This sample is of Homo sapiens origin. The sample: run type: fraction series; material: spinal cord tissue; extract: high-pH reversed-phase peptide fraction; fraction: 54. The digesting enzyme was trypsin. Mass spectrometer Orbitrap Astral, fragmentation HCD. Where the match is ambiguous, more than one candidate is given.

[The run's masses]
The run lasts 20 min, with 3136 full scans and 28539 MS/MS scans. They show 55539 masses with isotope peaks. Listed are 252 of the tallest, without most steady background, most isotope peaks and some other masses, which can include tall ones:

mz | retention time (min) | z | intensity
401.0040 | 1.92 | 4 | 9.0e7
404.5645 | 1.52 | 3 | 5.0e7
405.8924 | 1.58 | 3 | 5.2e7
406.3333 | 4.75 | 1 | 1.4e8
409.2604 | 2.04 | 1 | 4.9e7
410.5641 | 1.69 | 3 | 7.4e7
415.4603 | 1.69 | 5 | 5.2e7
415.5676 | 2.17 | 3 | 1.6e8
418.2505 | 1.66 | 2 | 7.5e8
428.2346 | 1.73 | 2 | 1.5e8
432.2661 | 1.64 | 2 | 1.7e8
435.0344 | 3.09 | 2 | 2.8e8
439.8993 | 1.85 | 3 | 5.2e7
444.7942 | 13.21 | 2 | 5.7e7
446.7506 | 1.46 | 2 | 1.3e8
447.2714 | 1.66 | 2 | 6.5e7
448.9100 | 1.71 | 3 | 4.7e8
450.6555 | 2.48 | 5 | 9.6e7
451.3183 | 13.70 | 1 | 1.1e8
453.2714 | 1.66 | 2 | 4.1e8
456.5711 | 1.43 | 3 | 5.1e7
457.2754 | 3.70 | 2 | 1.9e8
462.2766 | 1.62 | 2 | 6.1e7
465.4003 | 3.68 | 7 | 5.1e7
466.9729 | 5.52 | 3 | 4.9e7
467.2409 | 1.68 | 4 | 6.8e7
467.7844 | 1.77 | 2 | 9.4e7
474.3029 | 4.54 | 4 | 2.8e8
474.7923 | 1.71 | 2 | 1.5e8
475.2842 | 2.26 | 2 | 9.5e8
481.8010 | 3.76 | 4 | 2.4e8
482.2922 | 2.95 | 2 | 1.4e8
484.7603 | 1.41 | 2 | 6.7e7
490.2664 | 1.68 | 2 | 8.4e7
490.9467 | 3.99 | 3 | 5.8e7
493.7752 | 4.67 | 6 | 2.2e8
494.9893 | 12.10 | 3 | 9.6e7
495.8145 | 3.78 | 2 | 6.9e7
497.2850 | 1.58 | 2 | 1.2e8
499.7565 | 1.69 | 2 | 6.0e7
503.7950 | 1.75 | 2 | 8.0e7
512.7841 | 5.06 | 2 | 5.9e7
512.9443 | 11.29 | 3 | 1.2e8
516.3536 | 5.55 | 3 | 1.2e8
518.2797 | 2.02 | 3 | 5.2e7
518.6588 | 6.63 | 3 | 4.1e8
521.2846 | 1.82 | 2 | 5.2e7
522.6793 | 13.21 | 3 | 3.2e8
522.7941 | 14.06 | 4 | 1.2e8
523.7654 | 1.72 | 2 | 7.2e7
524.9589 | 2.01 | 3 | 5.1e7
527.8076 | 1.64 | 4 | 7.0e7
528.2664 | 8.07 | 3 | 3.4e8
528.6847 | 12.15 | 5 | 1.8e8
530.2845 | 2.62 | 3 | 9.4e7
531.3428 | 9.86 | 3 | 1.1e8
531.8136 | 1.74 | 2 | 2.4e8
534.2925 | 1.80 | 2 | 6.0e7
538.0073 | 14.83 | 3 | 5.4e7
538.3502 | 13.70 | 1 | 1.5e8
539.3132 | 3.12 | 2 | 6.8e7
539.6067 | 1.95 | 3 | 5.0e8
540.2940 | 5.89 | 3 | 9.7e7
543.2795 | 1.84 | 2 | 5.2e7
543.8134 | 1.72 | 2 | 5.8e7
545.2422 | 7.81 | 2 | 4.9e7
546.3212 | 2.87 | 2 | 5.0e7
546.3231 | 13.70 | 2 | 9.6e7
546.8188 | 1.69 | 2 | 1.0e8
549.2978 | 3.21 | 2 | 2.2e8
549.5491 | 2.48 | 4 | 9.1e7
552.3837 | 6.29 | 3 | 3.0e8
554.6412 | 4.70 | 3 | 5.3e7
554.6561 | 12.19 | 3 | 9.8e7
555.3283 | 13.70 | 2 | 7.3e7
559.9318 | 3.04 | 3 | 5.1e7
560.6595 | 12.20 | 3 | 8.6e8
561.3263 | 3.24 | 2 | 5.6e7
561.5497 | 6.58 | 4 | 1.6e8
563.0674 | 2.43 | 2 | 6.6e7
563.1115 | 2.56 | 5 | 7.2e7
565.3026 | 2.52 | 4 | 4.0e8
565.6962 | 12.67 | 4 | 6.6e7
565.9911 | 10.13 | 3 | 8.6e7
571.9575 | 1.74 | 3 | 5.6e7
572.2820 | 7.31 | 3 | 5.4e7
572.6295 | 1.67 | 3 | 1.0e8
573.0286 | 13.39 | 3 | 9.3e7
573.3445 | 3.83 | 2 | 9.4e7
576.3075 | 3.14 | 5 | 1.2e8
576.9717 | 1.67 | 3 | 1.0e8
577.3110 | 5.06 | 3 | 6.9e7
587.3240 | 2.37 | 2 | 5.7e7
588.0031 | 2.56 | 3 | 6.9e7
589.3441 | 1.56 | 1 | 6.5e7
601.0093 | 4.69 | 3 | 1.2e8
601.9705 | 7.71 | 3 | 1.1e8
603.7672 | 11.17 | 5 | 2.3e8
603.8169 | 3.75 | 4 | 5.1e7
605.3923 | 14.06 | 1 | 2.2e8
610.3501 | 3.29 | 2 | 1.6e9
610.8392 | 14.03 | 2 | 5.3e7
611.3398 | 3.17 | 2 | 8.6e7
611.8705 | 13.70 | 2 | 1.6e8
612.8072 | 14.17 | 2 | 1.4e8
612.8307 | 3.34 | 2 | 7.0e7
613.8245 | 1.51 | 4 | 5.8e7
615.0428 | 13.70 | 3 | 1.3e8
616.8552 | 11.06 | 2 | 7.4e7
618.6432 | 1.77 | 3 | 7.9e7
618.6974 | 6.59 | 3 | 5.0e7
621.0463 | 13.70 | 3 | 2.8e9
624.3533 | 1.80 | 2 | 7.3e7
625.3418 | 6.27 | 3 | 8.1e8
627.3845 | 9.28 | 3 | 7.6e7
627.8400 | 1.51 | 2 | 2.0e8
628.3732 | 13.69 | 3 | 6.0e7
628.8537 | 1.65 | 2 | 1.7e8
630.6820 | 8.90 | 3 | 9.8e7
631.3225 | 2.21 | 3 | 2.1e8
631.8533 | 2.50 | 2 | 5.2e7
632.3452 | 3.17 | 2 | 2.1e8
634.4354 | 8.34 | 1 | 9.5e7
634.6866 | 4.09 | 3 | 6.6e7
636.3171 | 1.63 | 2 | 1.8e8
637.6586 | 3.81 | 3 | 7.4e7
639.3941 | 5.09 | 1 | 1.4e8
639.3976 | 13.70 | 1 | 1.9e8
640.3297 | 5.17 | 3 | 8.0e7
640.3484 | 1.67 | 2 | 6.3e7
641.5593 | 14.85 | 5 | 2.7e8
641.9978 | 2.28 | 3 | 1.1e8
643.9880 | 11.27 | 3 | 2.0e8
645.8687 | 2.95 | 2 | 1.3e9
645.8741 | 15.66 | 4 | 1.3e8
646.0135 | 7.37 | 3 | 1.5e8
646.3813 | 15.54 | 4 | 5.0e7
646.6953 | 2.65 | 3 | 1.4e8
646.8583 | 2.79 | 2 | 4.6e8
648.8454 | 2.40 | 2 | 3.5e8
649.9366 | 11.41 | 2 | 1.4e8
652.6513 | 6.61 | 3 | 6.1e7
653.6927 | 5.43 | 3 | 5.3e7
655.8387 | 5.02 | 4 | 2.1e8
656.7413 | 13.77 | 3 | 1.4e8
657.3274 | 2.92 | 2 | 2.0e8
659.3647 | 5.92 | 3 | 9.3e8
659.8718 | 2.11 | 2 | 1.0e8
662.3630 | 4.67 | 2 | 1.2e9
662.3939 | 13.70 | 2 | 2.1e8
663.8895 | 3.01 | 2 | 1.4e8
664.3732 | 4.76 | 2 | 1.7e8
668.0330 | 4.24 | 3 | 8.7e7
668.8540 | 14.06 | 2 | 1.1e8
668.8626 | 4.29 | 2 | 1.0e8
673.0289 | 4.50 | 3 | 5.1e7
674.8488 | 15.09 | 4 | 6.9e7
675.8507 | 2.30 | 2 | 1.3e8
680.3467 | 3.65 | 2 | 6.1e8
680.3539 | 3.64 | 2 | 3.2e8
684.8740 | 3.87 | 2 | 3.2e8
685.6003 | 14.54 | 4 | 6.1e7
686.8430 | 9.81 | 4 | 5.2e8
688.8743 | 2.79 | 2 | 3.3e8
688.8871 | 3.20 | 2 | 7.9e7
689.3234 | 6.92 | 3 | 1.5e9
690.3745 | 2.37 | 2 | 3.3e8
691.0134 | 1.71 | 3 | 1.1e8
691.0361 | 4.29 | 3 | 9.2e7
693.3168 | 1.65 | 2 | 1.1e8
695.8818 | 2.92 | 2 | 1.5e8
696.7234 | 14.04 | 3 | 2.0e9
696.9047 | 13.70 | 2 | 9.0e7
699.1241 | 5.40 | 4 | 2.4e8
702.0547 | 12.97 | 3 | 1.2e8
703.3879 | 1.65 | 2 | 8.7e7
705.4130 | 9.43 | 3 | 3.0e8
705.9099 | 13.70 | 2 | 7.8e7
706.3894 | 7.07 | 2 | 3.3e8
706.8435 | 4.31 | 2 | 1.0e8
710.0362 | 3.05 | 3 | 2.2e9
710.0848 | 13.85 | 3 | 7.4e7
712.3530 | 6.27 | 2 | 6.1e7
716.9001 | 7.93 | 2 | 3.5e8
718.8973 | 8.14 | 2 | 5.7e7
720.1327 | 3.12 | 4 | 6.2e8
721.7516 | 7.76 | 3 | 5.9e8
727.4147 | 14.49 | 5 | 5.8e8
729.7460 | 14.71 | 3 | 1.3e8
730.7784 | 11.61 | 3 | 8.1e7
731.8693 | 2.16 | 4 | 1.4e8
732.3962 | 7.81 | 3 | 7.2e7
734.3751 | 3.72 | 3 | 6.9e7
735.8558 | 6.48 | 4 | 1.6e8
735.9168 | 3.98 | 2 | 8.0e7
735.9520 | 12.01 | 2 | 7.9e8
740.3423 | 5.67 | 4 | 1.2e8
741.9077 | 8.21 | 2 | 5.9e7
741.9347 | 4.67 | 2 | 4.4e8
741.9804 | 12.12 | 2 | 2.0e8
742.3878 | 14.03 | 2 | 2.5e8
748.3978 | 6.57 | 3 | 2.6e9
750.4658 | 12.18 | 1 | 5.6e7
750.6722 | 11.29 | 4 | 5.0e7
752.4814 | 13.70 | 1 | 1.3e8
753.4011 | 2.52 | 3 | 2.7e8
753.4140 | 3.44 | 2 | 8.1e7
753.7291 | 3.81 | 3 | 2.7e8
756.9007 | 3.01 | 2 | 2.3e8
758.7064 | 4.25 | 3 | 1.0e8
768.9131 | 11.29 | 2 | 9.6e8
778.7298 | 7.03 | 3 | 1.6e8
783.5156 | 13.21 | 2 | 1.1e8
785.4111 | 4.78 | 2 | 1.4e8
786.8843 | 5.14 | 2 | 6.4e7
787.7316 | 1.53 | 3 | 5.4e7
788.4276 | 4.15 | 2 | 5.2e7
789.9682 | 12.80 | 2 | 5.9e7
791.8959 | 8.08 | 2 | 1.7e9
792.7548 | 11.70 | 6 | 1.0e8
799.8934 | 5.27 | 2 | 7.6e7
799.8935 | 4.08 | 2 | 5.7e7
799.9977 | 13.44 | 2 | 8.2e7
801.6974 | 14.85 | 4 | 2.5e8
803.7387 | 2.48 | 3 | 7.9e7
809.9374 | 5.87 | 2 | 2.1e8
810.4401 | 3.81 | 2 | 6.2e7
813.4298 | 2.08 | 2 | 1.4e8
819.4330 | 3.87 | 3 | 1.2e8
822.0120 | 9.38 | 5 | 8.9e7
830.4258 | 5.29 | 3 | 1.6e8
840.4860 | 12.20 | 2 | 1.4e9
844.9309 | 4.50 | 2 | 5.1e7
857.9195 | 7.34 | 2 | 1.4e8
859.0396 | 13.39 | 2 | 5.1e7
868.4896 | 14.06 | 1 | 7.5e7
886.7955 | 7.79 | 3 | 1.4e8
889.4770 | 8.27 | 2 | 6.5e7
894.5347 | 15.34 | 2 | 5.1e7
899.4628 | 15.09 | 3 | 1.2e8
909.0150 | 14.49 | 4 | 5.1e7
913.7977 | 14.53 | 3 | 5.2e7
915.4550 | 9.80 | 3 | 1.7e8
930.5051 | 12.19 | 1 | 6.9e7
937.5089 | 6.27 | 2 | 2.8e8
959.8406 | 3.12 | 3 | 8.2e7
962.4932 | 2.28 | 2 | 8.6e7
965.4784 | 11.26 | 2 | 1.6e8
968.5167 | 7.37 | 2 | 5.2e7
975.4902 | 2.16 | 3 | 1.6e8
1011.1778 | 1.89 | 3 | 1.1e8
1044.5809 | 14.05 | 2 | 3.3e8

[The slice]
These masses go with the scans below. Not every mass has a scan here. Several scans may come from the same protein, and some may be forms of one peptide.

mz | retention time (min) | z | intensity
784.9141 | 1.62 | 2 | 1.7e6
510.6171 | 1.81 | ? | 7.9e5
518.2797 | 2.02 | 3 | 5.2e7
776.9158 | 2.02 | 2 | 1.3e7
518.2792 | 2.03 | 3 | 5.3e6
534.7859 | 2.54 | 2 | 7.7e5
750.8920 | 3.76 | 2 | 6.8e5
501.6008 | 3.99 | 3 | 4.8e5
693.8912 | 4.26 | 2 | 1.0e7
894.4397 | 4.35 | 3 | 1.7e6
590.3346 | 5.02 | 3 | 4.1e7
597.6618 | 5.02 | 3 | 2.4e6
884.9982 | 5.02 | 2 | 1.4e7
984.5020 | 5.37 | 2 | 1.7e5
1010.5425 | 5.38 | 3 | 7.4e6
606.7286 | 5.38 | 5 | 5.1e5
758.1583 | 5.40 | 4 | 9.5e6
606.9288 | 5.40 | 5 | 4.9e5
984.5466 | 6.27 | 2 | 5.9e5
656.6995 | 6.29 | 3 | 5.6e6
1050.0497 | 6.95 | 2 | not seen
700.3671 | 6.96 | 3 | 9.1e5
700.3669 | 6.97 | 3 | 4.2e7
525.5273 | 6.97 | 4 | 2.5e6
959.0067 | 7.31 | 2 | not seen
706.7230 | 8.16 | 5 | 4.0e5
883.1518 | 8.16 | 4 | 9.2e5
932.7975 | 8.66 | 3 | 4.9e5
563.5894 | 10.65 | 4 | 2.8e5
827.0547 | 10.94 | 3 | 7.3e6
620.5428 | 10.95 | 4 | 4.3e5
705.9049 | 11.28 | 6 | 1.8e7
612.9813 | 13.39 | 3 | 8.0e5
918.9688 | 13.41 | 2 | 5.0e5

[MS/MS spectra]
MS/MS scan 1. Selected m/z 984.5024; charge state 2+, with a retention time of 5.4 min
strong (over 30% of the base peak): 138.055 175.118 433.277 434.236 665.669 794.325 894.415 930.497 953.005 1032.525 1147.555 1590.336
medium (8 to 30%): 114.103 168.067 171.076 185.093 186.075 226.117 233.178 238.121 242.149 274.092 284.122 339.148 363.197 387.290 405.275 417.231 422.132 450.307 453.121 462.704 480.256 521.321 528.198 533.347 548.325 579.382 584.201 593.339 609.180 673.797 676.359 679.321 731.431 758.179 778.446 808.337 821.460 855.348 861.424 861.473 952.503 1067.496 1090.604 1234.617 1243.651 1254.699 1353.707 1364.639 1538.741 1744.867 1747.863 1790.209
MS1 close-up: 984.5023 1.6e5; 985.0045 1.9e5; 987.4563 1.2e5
Top hit: (+304.21)-QQM(+15.99)LDQDELLASTR - 0.90
From: Kinesin heavy chain isoform 5C (KIF5C, O60282)
Ions assigned:
- y1, 175.118
- y3, 363.197
- y4, 434.236
- y9, 1032.525
- y10, 1147.555
- b1, 433.277
- b4, 821.460
- a1, 405.275
- p-CH4SO²⁺, 952.503
- p-CH4SO²⁺ M+1, 953.005

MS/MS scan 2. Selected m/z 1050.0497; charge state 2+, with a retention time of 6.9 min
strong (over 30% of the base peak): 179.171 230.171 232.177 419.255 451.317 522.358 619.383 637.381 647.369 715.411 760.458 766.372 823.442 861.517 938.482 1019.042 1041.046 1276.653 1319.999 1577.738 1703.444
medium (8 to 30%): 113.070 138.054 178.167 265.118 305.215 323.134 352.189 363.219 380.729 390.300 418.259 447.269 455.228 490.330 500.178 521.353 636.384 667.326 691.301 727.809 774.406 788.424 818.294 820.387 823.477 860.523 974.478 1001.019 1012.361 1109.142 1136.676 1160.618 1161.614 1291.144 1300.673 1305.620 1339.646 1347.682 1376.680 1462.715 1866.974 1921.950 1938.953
Top hit: (+304.21)-NVELQC(+57.02)LDADDAK(+304.21) - 0.99
From: Band 3 anion transport protein (SLC4A1, P02730)
Ions assigned:
- y1, 451.317
- y2, 522.358
- y3, 637.381
- y5, 823.442
- y6, 938.482
- y9, 1339.646
- b1, 419.255
- b3, 647.369
- b4, 760.458
- b7, 1161.614
- b8, 1276.653
- b9, 1347.682
- b10, 1462.715
- b11, 1577.738
- a2, 490.330
- a3, 619.383
- p-H2O²⁺, 1041.046
- tag ion, 305.215

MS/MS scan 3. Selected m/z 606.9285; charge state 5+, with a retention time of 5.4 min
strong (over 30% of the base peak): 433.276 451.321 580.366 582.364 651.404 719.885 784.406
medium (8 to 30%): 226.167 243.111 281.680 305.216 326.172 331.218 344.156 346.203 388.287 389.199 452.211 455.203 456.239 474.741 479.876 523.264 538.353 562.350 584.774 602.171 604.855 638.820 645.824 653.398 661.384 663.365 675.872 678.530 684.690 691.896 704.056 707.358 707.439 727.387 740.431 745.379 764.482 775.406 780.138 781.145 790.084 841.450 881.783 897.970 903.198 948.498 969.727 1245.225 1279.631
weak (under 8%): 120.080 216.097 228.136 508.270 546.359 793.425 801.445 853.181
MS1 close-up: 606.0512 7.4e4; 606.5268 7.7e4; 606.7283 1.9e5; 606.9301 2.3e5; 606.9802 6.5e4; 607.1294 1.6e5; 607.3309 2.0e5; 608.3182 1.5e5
Top hit: (+304.21)-QLDDK(+304.21)DDEINQQSQLAEK(+304.21) via the M+1 peak - 0.98
From: Kinesin heavy chain isoform 5C (KIF5C, O60282)
Ions assigned:
- y1, 451.321
- y1²⁺, 226.167
- y2, 580.366
- y3, 651.404
- y4, 764.482
- b1, 433.276
- b2, 546.359
- b3, 661.384
- b5²⁺, 604.855
- b7²⁺, 719.885
- b8²⁺, 784.406
- b10²⁺, 897.970
- y2-H2O, 562.350
- y2-H2O²⁺, 281.680
- b8-H2O²⁺, 775.406
- internal QS, 216.097
- internal IN, 228.136
- internal NQ, 243.111
- internal QQS, 344.156
- internal DDK(+304.21), 663.365
- tag ion, 305.216

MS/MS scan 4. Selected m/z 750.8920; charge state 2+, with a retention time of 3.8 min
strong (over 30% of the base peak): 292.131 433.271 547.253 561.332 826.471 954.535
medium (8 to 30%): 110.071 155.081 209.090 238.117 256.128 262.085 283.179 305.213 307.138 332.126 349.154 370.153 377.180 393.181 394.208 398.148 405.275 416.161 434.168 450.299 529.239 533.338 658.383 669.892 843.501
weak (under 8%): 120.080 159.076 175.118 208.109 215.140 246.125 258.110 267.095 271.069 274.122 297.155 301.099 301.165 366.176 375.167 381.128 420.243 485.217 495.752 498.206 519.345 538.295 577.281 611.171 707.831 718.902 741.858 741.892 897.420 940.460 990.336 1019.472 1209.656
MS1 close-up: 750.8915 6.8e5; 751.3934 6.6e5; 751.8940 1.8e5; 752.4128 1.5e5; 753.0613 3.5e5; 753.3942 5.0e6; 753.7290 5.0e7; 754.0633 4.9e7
Top hit: (+304.21)-QQPPAQPGTC(+57.02)I - 0.99
From: Attractin (ATRN, O75882)
Ions assigned:
- y2, 292.131
- y3, 393.181
- y5, 547.253
- y9, 940.460
- b1, 433.271
- b2, 561.332
- b3, 658.383
- b5, 826.471
- b6, 954.535
- b9, 1209.656
- y2-H2O, 274.122
- y3-H2O, 375.167
- y5-H2O, 529.239
- a1, 405.275
- a2, 533.338
- p-H2O²⁺, 741.892
- internal PG, 155.081
- internal GT, 159.076
- internal PGT-H2O, 238.117
- internal PGT, 256.128
- internal TC(+57.02), 262.085
- internal PAQ, 297.155
- internal QPPA, 394.208
- internal PGTC(+57.02), 416.161
- tag ion, 305.213

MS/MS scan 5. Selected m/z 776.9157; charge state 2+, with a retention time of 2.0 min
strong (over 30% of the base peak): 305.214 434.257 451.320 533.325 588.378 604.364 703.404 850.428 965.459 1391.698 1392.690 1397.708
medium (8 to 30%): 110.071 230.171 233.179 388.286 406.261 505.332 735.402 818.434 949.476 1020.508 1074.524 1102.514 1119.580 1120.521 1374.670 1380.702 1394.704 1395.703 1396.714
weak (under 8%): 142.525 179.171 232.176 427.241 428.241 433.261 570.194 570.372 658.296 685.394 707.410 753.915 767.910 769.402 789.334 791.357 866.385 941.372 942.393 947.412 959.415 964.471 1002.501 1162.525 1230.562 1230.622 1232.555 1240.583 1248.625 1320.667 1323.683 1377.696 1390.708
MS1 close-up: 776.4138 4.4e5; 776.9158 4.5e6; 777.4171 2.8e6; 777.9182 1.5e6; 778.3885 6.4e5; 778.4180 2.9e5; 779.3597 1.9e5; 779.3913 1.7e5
Top hit: (+304.21)-EVAMDDHK(+304.21) - 0.99
From: Sodium/potassium-transporting ATPase subunit alpha-2 (ATP1A2, P50993)
Ions assigned:
- y1, 451.320
- y2, 588.378
- y3, 703.404
- y4, 818.434
- y5, 949.476
- y6, 1020.508
- y7, 1119.580
- b1, 434.257
- b2, 533.325
- b3, 604.364
- b4, 735.402
- b5, 850.428
- b6, 965.459
- b7, 1102.514
- y2-H2O, 570.372
- y3-H2O, 685.394
- y6-H2O, 1002.501
- a1, 406.261
- a2, 505.332
- a4, 707.410
- a7, 1074.524
- p-H2O²⁺, 767.910
- immonium H, 110.071
- tag ion, 305.214

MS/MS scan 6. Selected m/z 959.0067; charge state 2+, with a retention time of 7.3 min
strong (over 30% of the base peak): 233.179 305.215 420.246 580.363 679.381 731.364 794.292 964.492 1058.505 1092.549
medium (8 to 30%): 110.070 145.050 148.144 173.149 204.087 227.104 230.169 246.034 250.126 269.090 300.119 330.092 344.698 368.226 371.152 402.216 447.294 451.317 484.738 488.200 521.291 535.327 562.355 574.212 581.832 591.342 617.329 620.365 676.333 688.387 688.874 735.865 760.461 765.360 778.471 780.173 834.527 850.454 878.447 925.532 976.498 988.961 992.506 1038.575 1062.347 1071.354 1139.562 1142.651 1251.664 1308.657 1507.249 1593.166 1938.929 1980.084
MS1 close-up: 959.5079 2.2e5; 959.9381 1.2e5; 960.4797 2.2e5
Top hit: (+304.21)-DTDELNFPTEK(+304.21) - 0.99
From: Sodium/potassium-transporting ATPase subunit alpha-2 (ATP1A2, P50993)
Ions assigned:
- y1, 451.317
- y2, 580.363
- y4, 778.471
- y5, 925.532
- b1, 420.246
- b2, 521.291
- b4, 765.360
- b5, 878.447
- b7, 1139.562
- y2-H2O, 562.355
- y4-H2O, 760.461
- a5, 850.454
- tag ion, 305.215

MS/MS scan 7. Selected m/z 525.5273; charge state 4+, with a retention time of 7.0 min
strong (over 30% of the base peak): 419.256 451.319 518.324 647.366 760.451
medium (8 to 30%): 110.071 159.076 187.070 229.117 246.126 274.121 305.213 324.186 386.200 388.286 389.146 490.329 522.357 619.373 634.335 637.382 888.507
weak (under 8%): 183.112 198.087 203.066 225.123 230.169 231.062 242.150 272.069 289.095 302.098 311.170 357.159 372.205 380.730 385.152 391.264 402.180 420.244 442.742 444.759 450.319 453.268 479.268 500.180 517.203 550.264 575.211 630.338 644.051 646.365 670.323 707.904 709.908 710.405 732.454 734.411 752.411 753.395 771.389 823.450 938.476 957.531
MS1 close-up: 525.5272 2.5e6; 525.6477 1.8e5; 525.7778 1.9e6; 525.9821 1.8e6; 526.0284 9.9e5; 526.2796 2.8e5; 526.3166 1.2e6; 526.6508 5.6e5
Same neutral mass as scan 2, at another charge and at about the same time. Recurring here: that scan's b1, b3, b4, y1, y2, y3, y5 and y6.
Top hit: (+304.21)-NVELQC(+57.02)LDADDAK(+304.21) - 0.99
From: Band 3 anion transport protein (SLC4A1, P02730)
Ions assigned:
- y1, 451.319
- y2, 522.357
- y3, 637.382
- y4, 752.411
- y5, 823.450
- y6, 938.476
- y9²⁺, 670.323
- b1, 419.256
- b2, 518.324
- b3, 647.366
- b4, 760.451
- b5, 888.507
- b3-NH3, 630.338
- a1, 391.264
- a2, 490.329
- a3, 619.373
- a4, 732.454
- internal DA-CO, 159.076
- internal DA, 187.070
- internal DD-CO, 203.066
- internal VE, 229.117
- internal DD, 231.062
- internal LQ, 242.150
- internal C(+57.02)L-CO, 246.126
- internal C(+57.02)L, 274.121
- internal QC(+57.02), 289.095
- internal DAD, 302.098
- internal C(+57.02)LD, 389.146
- internal LQC(+57.02), 402.180
- internal QC(+57.02)LD, 517.203
- tag ion, 305.213

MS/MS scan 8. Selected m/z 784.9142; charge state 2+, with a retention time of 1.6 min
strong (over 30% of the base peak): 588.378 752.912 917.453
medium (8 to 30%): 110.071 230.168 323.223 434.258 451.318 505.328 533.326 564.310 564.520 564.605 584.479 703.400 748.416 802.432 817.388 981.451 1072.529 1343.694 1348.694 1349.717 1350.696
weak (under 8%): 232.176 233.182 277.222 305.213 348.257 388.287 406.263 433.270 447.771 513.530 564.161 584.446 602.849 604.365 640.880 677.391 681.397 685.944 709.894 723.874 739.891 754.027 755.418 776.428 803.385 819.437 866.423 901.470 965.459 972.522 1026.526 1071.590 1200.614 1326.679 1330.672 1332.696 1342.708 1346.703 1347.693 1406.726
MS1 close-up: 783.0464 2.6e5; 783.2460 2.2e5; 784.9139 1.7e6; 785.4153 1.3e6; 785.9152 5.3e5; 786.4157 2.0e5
Relative to scan 5, this peptide measures about 16.00 Da heavier. The peaks in common include scan 5's b1, b2, b3, y1, y2 and y3. Shifted by that mass: scan 5's b5 to 866.423, b6 to 981.451, y5 to 965.459.
Top hit: (+304.21)-EVAM(+15.99)DDHK(+304.21) - 0.95
From: Sodium/potassium-transporting ATPase subunit alpha-2 (ATP1A2, P50993)
Ions assigned:
- y1, 451.318
- y2, 588.378
- y3, 703.400
- y5, 965.459
- b1, 434.258
- b2, 533.326
- b3, 604.365
- b5, 866.423
- b6, 981.451
- y5-CH4SO, 901.470
- b6-CH4SO, 917.453
- a1, 406.263
- a2, 505.328
- p-CH4SO²⁺, 752.912
- immonium H, 110.071
- tag ion, 305.213

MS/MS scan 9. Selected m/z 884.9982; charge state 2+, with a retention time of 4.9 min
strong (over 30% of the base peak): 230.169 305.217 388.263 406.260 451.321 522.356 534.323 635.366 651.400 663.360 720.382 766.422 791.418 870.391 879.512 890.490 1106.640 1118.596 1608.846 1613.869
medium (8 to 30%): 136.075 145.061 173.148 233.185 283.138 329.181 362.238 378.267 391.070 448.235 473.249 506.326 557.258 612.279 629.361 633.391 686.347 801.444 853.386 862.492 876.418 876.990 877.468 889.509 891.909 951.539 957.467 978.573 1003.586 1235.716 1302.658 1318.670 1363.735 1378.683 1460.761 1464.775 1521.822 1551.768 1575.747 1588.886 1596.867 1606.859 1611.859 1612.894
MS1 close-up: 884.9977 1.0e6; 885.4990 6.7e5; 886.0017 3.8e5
Top hit: (+304.21)-TGAEGAVLDEAK(+304.21) - 0.99
From: Kinesin heavy chain isoform 5C (KIF5C, O60282) (or a close relative)
Ions assigned:
- y1, 451.321
- y2, 522.356
- y3, 651.400
- y4, 766.422
- y5, 879.512
- y6, 978.573
- y8, 1106.640
- y11, 1363.735
- b1, 406.260
- b3, 534.323
- b4, 663.360
- b5, 720.382
- b6, 791.418
- b7, 890.490
- b8, 1003.586
- b9, 1118.596
- b11, 1318.670
- y3-H2O, 633.391
- y5-NH3, 862.492
- a1, 378.267
- a3, 506.326
- a4, 635.366

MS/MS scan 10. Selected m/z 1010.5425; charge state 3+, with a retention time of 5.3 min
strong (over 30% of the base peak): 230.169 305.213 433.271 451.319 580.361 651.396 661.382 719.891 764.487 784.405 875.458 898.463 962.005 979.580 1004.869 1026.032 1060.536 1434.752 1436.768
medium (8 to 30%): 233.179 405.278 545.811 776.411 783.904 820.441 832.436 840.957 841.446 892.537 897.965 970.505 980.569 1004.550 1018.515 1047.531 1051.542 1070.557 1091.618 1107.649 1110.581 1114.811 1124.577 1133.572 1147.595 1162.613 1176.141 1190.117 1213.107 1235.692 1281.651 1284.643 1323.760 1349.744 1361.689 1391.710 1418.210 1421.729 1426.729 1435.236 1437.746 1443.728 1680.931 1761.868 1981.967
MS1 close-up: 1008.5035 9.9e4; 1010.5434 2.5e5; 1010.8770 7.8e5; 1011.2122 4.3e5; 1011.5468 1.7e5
Top hit: (+304.21)-QLDDK(+304.21)DDEINQQSQLAEK(+304.21) - 0.99
From: Kinesin heavy chain isoform 5C (KIF5C, O60282)
Ions assigned:
- y1, 451.319
- y2, 580.361
- y3, 651.396
- y4, 764.487
- y5, 892.537
- y6, 979.580
- y7, 1107.649
- y8, 1235.692
- y9, 1349.744
- b1, 433.271
- b3, 661.382
- b4, 776.411
- b6, 1323.760
- b7²⁺, 719.891
- b8²⁺, 784.405
- b9²⁺, 840.957
- b10²⁺, 897.965
- b11²⁺, 962.005
- b12²⁺, 1026.032
- b14²⁺, 1133.572
- b15²⁺, 1190.117
- y7-NH3²⁺, 545.811
- y15-H2O²⁺, 1176.141
- b7-NH3, 1421.729
- b9-NH3²⁺, 832.436
- b13-H2O²⁺, 1060.536
- b14-H2O²⁺, 1124.577
- b17-NH3²⁺, 1281.651
- a1, 405.278
- p-H2O³⁺, 1004.550
- p-NH3³⁺, 1004.869
- tag ion, 305.213
- b10²⁺ M+1, 898.463

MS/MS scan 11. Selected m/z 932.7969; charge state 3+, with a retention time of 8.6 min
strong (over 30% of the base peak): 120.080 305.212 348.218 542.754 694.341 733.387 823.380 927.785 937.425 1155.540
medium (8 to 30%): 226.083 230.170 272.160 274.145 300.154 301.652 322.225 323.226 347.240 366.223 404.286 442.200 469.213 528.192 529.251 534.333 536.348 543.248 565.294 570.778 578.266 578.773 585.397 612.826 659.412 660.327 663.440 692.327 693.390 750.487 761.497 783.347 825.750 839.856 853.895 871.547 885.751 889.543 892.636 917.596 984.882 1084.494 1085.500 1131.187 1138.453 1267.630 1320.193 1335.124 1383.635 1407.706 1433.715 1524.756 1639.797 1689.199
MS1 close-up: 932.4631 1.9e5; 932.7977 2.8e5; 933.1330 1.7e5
Top hit: unknown

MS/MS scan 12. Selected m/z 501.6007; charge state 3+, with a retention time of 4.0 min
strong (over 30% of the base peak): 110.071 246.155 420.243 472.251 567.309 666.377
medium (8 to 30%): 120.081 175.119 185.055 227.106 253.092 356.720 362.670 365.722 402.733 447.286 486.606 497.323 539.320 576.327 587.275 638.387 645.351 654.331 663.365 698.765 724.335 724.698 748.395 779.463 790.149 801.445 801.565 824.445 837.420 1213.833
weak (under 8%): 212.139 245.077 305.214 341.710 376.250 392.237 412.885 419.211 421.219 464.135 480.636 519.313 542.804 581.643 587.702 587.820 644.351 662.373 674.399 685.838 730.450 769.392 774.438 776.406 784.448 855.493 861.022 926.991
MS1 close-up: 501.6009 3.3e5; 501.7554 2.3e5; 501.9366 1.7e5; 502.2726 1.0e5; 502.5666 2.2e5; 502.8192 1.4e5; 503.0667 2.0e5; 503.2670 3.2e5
Top hit: (+304.21)-DFVLHDPEAR - 0.99
From: Inactive dipeptidyl peptidase 10 (DPP10, Q8N608)
Ions assigned:
- y1, 175.119
- y2, 246.155
- y4, 472.251
- y5, 587.275
- y6, 724.335
- y6²⁺, 362.670
- y7, 837.420
- y7²⁺, 419.211
- b1, 420.243
- b2, 567.309
- b3, 666.377
- b4, 779.463
- a3, 638.387
- internal HD, 253.092
- immonium H, 110.071
- immonium F, 120.081
- tag ion, 305.214

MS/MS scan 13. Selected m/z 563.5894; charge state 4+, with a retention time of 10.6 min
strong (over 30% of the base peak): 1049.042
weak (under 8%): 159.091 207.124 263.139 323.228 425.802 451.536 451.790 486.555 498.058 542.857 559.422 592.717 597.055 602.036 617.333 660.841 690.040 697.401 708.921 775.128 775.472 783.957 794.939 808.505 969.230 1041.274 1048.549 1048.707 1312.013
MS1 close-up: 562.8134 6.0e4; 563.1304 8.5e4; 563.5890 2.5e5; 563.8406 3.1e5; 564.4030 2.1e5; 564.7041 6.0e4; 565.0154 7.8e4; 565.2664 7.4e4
Top hit: no confident match

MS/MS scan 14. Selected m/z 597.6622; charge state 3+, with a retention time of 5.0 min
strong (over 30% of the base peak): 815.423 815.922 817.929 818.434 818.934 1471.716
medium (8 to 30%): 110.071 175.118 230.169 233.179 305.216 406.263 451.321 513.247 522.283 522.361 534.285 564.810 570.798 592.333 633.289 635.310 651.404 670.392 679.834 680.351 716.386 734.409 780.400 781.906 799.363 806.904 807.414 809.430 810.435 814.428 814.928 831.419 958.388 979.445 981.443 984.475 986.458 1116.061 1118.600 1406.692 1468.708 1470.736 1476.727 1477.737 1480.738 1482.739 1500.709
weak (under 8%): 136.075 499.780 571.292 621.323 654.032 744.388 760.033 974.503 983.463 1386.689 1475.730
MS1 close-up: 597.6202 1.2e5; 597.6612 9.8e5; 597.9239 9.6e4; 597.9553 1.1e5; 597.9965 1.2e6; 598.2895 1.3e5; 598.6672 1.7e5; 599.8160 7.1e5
Top hit: (+304.21)-TGAEGAVLDEAK(+304.21) with a sodium ion in place of a proton (+21.982 Da); the site is not settled - 0.40
From: Kinesin heavy chain isoform 5C (KIF5C, O60282) (or a close relative), if the peptide is right
Ions assigned:
- y1, 451.321
- y2, 522.361
- y3, 651.404
- y8²⁺, 564.810
- b1, 406.263
- tag ion, 305.216

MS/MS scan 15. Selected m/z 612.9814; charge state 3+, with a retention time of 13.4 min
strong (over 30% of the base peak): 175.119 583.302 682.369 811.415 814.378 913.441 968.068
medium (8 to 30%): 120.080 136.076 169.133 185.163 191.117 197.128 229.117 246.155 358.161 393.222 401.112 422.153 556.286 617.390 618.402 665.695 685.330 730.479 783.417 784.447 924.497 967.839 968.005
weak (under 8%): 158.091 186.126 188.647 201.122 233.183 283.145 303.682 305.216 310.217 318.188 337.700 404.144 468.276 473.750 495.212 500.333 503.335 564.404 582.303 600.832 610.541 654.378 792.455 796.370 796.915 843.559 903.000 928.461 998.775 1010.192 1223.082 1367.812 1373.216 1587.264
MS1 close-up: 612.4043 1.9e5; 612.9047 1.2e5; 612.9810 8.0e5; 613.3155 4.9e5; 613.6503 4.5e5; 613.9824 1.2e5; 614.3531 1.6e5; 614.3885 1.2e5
Top hit: (+304.21)-YDVEIVEEYFAR - 0.99
From: E3 ubiquitin-protein ligase UBR4 (UBR4, Q5T4S7)
Ions assigned:
- y1, 175.119
- y2, 246.155
- y3, 393.222
- y4, 556.286
- y5, 685.330
- y6, 814.378
- y7, 913.441
- b1, 468.276
- b2, 583.302
- b3, 682.369
- b4, 811.415
- b5, 924.497
- y1-NH3, 158.091
- a3, 654.378
- a4, 783.417
- internal VE-CO, 201.122
- internal VE, 229.117
- internal VEE, 358.161
- internal EEY-H2O, 404.144
- internal EEY, 422.153
- immonium F, 120.080
- immonium Y, 136.076
- tag ion, 305.216

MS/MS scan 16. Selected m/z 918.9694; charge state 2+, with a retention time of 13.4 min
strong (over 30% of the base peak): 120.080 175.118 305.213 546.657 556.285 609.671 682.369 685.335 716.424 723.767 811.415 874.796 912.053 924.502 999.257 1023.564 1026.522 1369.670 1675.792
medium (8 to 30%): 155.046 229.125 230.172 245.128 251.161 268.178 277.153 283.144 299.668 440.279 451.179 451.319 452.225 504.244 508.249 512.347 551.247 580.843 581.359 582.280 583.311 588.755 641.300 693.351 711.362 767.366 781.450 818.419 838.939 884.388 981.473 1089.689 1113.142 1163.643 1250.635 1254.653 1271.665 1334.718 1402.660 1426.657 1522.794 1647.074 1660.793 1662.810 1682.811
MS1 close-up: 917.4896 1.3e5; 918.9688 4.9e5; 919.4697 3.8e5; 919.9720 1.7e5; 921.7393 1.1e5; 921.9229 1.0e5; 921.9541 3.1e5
The same neutral mass as scan 15, at another charge and at about the same time. The peaks in common include that scan's b2, b3, b4, b5, y1, y4 and y5.
Top hit: (+304.21)-YDVEIVEEYFAR - 0.99
From: E3 ubiquitin-protein ligase UBR4 (UBR4, Q5T4S7)
Ions assigned:
- y1, 175.118
- y4, 556.285
- y5, 685.335
- y8, 1026.522
- y10, 1254.653
- y11, 1369.670
- b2, 583.311
- b3, 682.369
- b4, 811.415
- b5, 924.502
- b6, 1023.564
- b11, 1662.810
- a1, 440.279
- immonium F, 120.080
- tag ion, 305.213

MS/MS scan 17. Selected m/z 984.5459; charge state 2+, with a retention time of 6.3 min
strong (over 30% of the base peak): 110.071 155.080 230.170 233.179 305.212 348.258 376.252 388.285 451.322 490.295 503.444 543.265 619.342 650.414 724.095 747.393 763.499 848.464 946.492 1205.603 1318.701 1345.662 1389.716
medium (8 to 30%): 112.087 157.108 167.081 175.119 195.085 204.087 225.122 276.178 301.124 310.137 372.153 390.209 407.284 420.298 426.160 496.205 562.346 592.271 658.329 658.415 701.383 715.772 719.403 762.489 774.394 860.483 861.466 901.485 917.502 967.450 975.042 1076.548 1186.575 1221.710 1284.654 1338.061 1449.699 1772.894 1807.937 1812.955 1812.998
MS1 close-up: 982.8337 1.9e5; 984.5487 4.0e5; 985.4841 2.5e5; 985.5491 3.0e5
Top hit: (+304.21)-ANEQLTDELAQK(+304.21) - 0.99
From: Kinesin heavy chain isoform 5C (KIF5C, O60282)
Ions assigned:
- y1, 451.322
- y3, 650.414
- y4, 763.499
- y8, 1221.710
- b1, 376.252
- b2, 490.295
- b3, 619.342
- b4, 747.393
- b5, 860.483
- b7, 1076.548
- b8, 1205.603
- b9, 1318.701
- b10, 1389.716
- y2-NH3, 562.346
- a1, 348.258
- a4, 719.403
- internal NEQ, 372.153

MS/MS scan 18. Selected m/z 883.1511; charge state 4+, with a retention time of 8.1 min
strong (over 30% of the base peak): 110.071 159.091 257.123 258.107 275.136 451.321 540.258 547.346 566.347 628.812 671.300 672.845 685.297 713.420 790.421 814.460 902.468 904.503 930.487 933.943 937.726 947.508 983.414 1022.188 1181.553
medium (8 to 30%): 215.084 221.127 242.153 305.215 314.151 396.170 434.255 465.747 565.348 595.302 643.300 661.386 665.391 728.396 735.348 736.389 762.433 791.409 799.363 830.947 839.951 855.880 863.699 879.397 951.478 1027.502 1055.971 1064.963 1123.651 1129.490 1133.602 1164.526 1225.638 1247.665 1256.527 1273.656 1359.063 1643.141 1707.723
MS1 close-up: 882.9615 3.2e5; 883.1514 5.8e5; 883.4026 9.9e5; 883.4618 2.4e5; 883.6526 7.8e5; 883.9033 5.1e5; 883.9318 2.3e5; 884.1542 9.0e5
Top hit: MTVAHMWFDNQIHEADTTEDQSGATFDK(+304.21) - 0.90
From: Sodium/potassium-transporting ATPase subunit alpha-2 (ATP1A2, P50993)
Ions assigned:
- y1, 451.321
- y2, 566.347
- y3, 713.420
- y4, 814.460
- b5, 540.258
- b6, 671.300
- b18²⁺, 1064.963
- b19²⁺, 1129.490
- y5-H2O²⁺, 434.255
- b2-H2O, 215.084
- b3-H2O, 314.151
- b18-H2O²⁺, 1055.971
- immonium H, 110.071
- immonium W, 159.091
- tag ion, 305.215

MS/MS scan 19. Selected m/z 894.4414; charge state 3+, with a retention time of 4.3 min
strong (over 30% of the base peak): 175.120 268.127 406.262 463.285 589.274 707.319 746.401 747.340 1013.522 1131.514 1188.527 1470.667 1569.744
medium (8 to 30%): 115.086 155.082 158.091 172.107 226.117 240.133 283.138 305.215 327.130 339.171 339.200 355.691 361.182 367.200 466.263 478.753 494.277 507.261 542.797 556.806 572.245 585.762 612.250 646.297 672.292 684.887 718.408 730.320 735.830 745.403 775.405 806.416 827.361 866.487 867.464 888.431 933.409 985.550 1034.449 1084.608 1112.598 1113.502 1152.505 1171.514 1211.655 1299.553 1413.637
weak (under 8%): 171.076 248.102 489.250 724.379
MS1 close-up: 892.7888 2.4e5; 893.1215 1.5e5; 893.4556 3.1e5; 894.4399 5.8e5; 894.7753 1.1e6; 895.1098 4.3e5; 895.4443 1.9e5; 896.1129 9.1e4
Top hit: (+304.21)-TGP(+15.99)P(+15.99)GPP(+15.99)GVVGPQGPTGETGPMGER - 0.70
From: Collagen alpha-1(V) chain (COL5A1, P20908), if the peptide is right
Ions assigned:
- y1, 175.120
- y3, 361.182
- y5, 589.274
- y6, 646.297
- y7, 747.340
- y9, 933.409
- y10, 1034.449
- y11, 1131.514
- y12, 1188.527
- y14, 1413.637
- y14²⁺, 707.319
- y15, 1470.667
- y15²⁺, 735.830
- y16, 1569.744
- b1, 406.262
- b2, 463.285
- b5, 746.401
- b8, 1013.522
- b9, 1112.598
- b10, 1211.655
- y1-NH3, 158.091
- y5-NH3, 572.245
- y7-NH3, 730.320
- y11-H2O, 1113.502
- y12-NH3, 1171.514
- y12-H2O²⁺, 585.762
- y13-NH3, 1299.553
- a5, 718.408
- p-H2O³⁺, 888.431
- internal GP, 155.082
- internal GP(+15.99), 171.076
- internal PQ, 226.117
- internal P(+15.99)GP, 268.127
- internal GPQ, 283.138
- internal PP(+15.99)GV, 367.200
- internal PP(+15.99)GVV, 466.263
- tag ion, 305.215

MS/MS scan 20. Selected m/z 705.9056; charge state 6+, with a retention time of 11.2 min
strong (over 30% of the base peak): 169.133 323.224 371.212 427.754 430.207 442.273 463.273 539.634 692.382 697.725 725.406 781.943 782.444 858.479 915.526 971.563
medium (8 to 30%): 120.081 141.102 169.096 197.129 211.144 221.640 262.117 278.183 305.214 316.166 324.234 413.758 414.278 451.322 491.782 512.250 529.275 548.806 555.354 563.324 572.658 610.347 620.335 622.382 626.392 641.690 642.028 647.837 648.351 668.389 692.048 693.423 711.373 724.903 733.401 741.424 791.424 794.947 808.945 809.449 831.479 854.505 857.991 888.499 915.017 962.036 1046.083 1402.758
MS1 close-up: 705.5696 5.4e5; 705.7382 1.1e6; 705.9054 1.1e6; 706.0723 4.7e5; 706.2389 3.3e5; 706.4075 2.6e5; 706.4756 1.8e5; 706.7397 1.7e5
Top hit: not identified

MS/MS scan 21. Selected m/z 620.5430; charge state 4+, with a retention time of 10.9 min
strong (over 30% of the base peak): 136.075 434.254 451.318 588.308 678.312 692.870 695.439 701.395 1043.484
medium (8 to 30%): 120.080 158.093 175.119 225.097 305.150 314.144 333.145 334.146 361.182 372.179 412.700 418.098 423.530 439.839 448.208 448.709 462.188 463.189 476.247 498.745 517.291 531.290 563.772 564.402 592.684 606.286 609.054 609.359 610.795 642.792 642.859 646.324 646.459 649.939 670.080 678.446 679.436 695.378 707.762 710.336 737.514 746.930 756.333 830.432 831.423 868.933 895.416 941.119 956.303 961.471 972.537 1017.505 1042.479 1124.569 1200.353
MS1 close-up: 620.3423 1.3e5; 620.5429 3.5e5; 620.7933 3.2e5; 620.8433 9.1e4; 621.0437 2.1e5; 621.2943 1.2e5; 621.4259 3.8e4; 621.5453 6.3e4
Top hit: (+304.21)-EM(+15.99)QDAFQNAYMELGGLGER - 0.99
From: Sodium/potassium-transporting ATPase subunit alpha-2 (ATP1A2, P50993)
Ions assigned:
- y1, 175.119
- y3, 361.182
- y5, 531.290
- y6, 588.308
- y7, 701.395
- y8, 830.432
- y9, 961.471
- b1, 434.254
- b5, 895.416
- b6, 1042.479
- y1-NH3, 158.093
- y13-H2O²⁺, 710.336
- b2-CH4SO, 517.291
- internal QNA, 314.144
- immonium F, 120.080
- immonium Y, 136.075

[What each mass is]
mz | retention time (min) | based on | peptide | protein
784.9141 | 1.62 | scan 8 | (+304.21)-EVAM(+15.99)DDHK(+304.21) | ATP1A2
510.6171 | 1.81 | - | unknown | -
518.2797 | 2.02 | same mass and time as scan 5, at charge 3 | (+304.21)-EVAMDDHK(+304.21) | ATP1A2
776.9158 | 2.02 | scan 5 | (+304.21)-EVAMDDHK(+304.21) | ATP1A2
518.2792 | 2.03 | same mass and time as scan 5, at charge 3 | (+304.21)-EVAMDDHK(+304.21) | ATP1A2
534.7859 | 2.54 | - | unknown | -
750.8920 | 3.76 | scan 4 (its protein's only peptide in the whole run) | (+304.21)-QQPPAQPGTC(+57.02)I | ATRN (rests on one peptide)
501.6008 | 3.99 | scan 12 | (+304.21)-DFVLHDPEAR | DPP10
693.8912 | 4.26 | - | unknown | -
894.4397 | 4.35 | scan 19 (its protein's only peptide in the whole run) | (+304.21)-TGP(+15.99)P(+15.99)GPP(+15.99)GVVGPQGPTGETGPMGER (uncertain) | COL5A1, if the peptide is right (rests on one peptide)
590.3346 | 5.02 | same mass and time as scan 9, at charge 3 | (+304.21)-TGAEGAVLDEAK(+304.21) | KIF5C (or a close relative)
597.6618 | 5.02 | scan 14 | (+304.21)-TGAEGAVLDEAK(+304.21), carrying a sodium ion in place of a proton (+21.982 Da) at an undetermined site (only a guess) | KIF5C (or a close relative), if the peptide is right
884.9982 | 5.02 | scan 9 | (+304.21)-TGAEGAVLDEAK(+304.21) | KIF5C (or a close relative)
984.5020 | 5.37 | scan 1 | (+304.21)-QQM(+15.99)LDQDELLASTR | KIF5C
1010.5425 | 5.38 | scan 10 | (+304.21)-QLDDK(+304.21)DDEINQQSQLAEK(+304.21) | KIF5C
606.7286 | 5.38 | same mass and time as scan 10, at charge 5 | (+304.21)-QLDDK(+304.21)DDEINQQSQLAEK(+304.21) | KIF5C
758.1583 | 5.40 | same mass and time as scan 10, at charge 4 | (+304.21)-QLDDK(+304.21)DDEINQQSQLAEK(+304.21) | KIF5C
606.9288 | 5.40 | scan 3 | (+304.21)-QLDDK(+304.21)DDEINQQSQLAEK(+304.21) via the M+1 peak | KIF5C
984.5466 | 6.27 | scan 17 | (+304.21)-ANEQLTDELAQK(+304.21) | KIF5C
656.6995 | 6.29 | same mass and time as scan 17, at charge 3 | (+304.21)-ANEQLTDELAQK(+304.21) | KIF5C
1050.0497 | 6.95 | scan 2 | (+304.21)-NVELQC(+57.02)LDADDAK(+304.21) | SLC4A1
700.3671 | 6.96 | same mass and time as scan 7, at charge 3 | (+304.21)-NVELQC(+57.02)LDADDAK(+304.21) | SLC4A1
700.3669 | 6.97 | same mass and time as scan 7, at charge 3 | (+304.21)-NVELQC(+57.02)LDADDAK(+304.21) | SLC4A1
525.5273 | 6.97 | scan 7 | (+304.21)-NVELQC(+57.02)LDADDAK(+304.21) | SLC4A1
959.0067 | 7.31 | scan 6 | (+304.21)-DTDELNFPTEK(+304.21) | ATP1A2
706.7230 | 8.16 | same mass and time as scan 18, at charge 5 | MTVAHMWFDNQIHEADTTEDQSGATFDK(+304.21) | ATP1A2
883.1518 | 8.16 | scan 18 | MTVAHMWFDNQIHEADTTEDQSGATFDK(+304.21) | ATP1A2
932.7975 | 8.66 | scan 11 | unknown | -
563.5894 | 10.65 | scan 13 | unknown | -
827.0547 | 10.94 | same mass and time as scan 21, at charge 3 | (+304.21)-EM(+15.99)QDAFQNAYMELGGLGER | ATP1A2
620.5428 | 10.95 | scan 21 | (+304.21)-EM(+15.99)QDAFQNAYMELGGLGER | ATP1A2
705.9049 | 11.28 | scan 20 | unknown | -
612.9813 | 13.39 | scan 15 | (+304.21)-YDVEIVEEYFAR | UBR4
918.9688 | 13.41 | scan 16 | (+304.21)-YDVEIVEEYFAR | UBR4

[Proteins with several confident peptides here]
- Scans 1, 3, 9, 10 and 17: 4 peptides of Kinesin heavy chain isoform 5C (KIF5C, O60282). These scans cover residues 242-253, 427-444, 447-460 and 511-522 of its 957 residues. 1 of the peptides could also come from a close relative. Scan 14 may belong here too.
- Scans 5, 6, 8, 18 and 21: 4 peptides of Sodium/potassium-transporting ATPase subunit alpha-2 (ATP1A2, P50993). These scans cover residues 36-43, 384-411, 530-548 and 569-579 of its 1020 residues.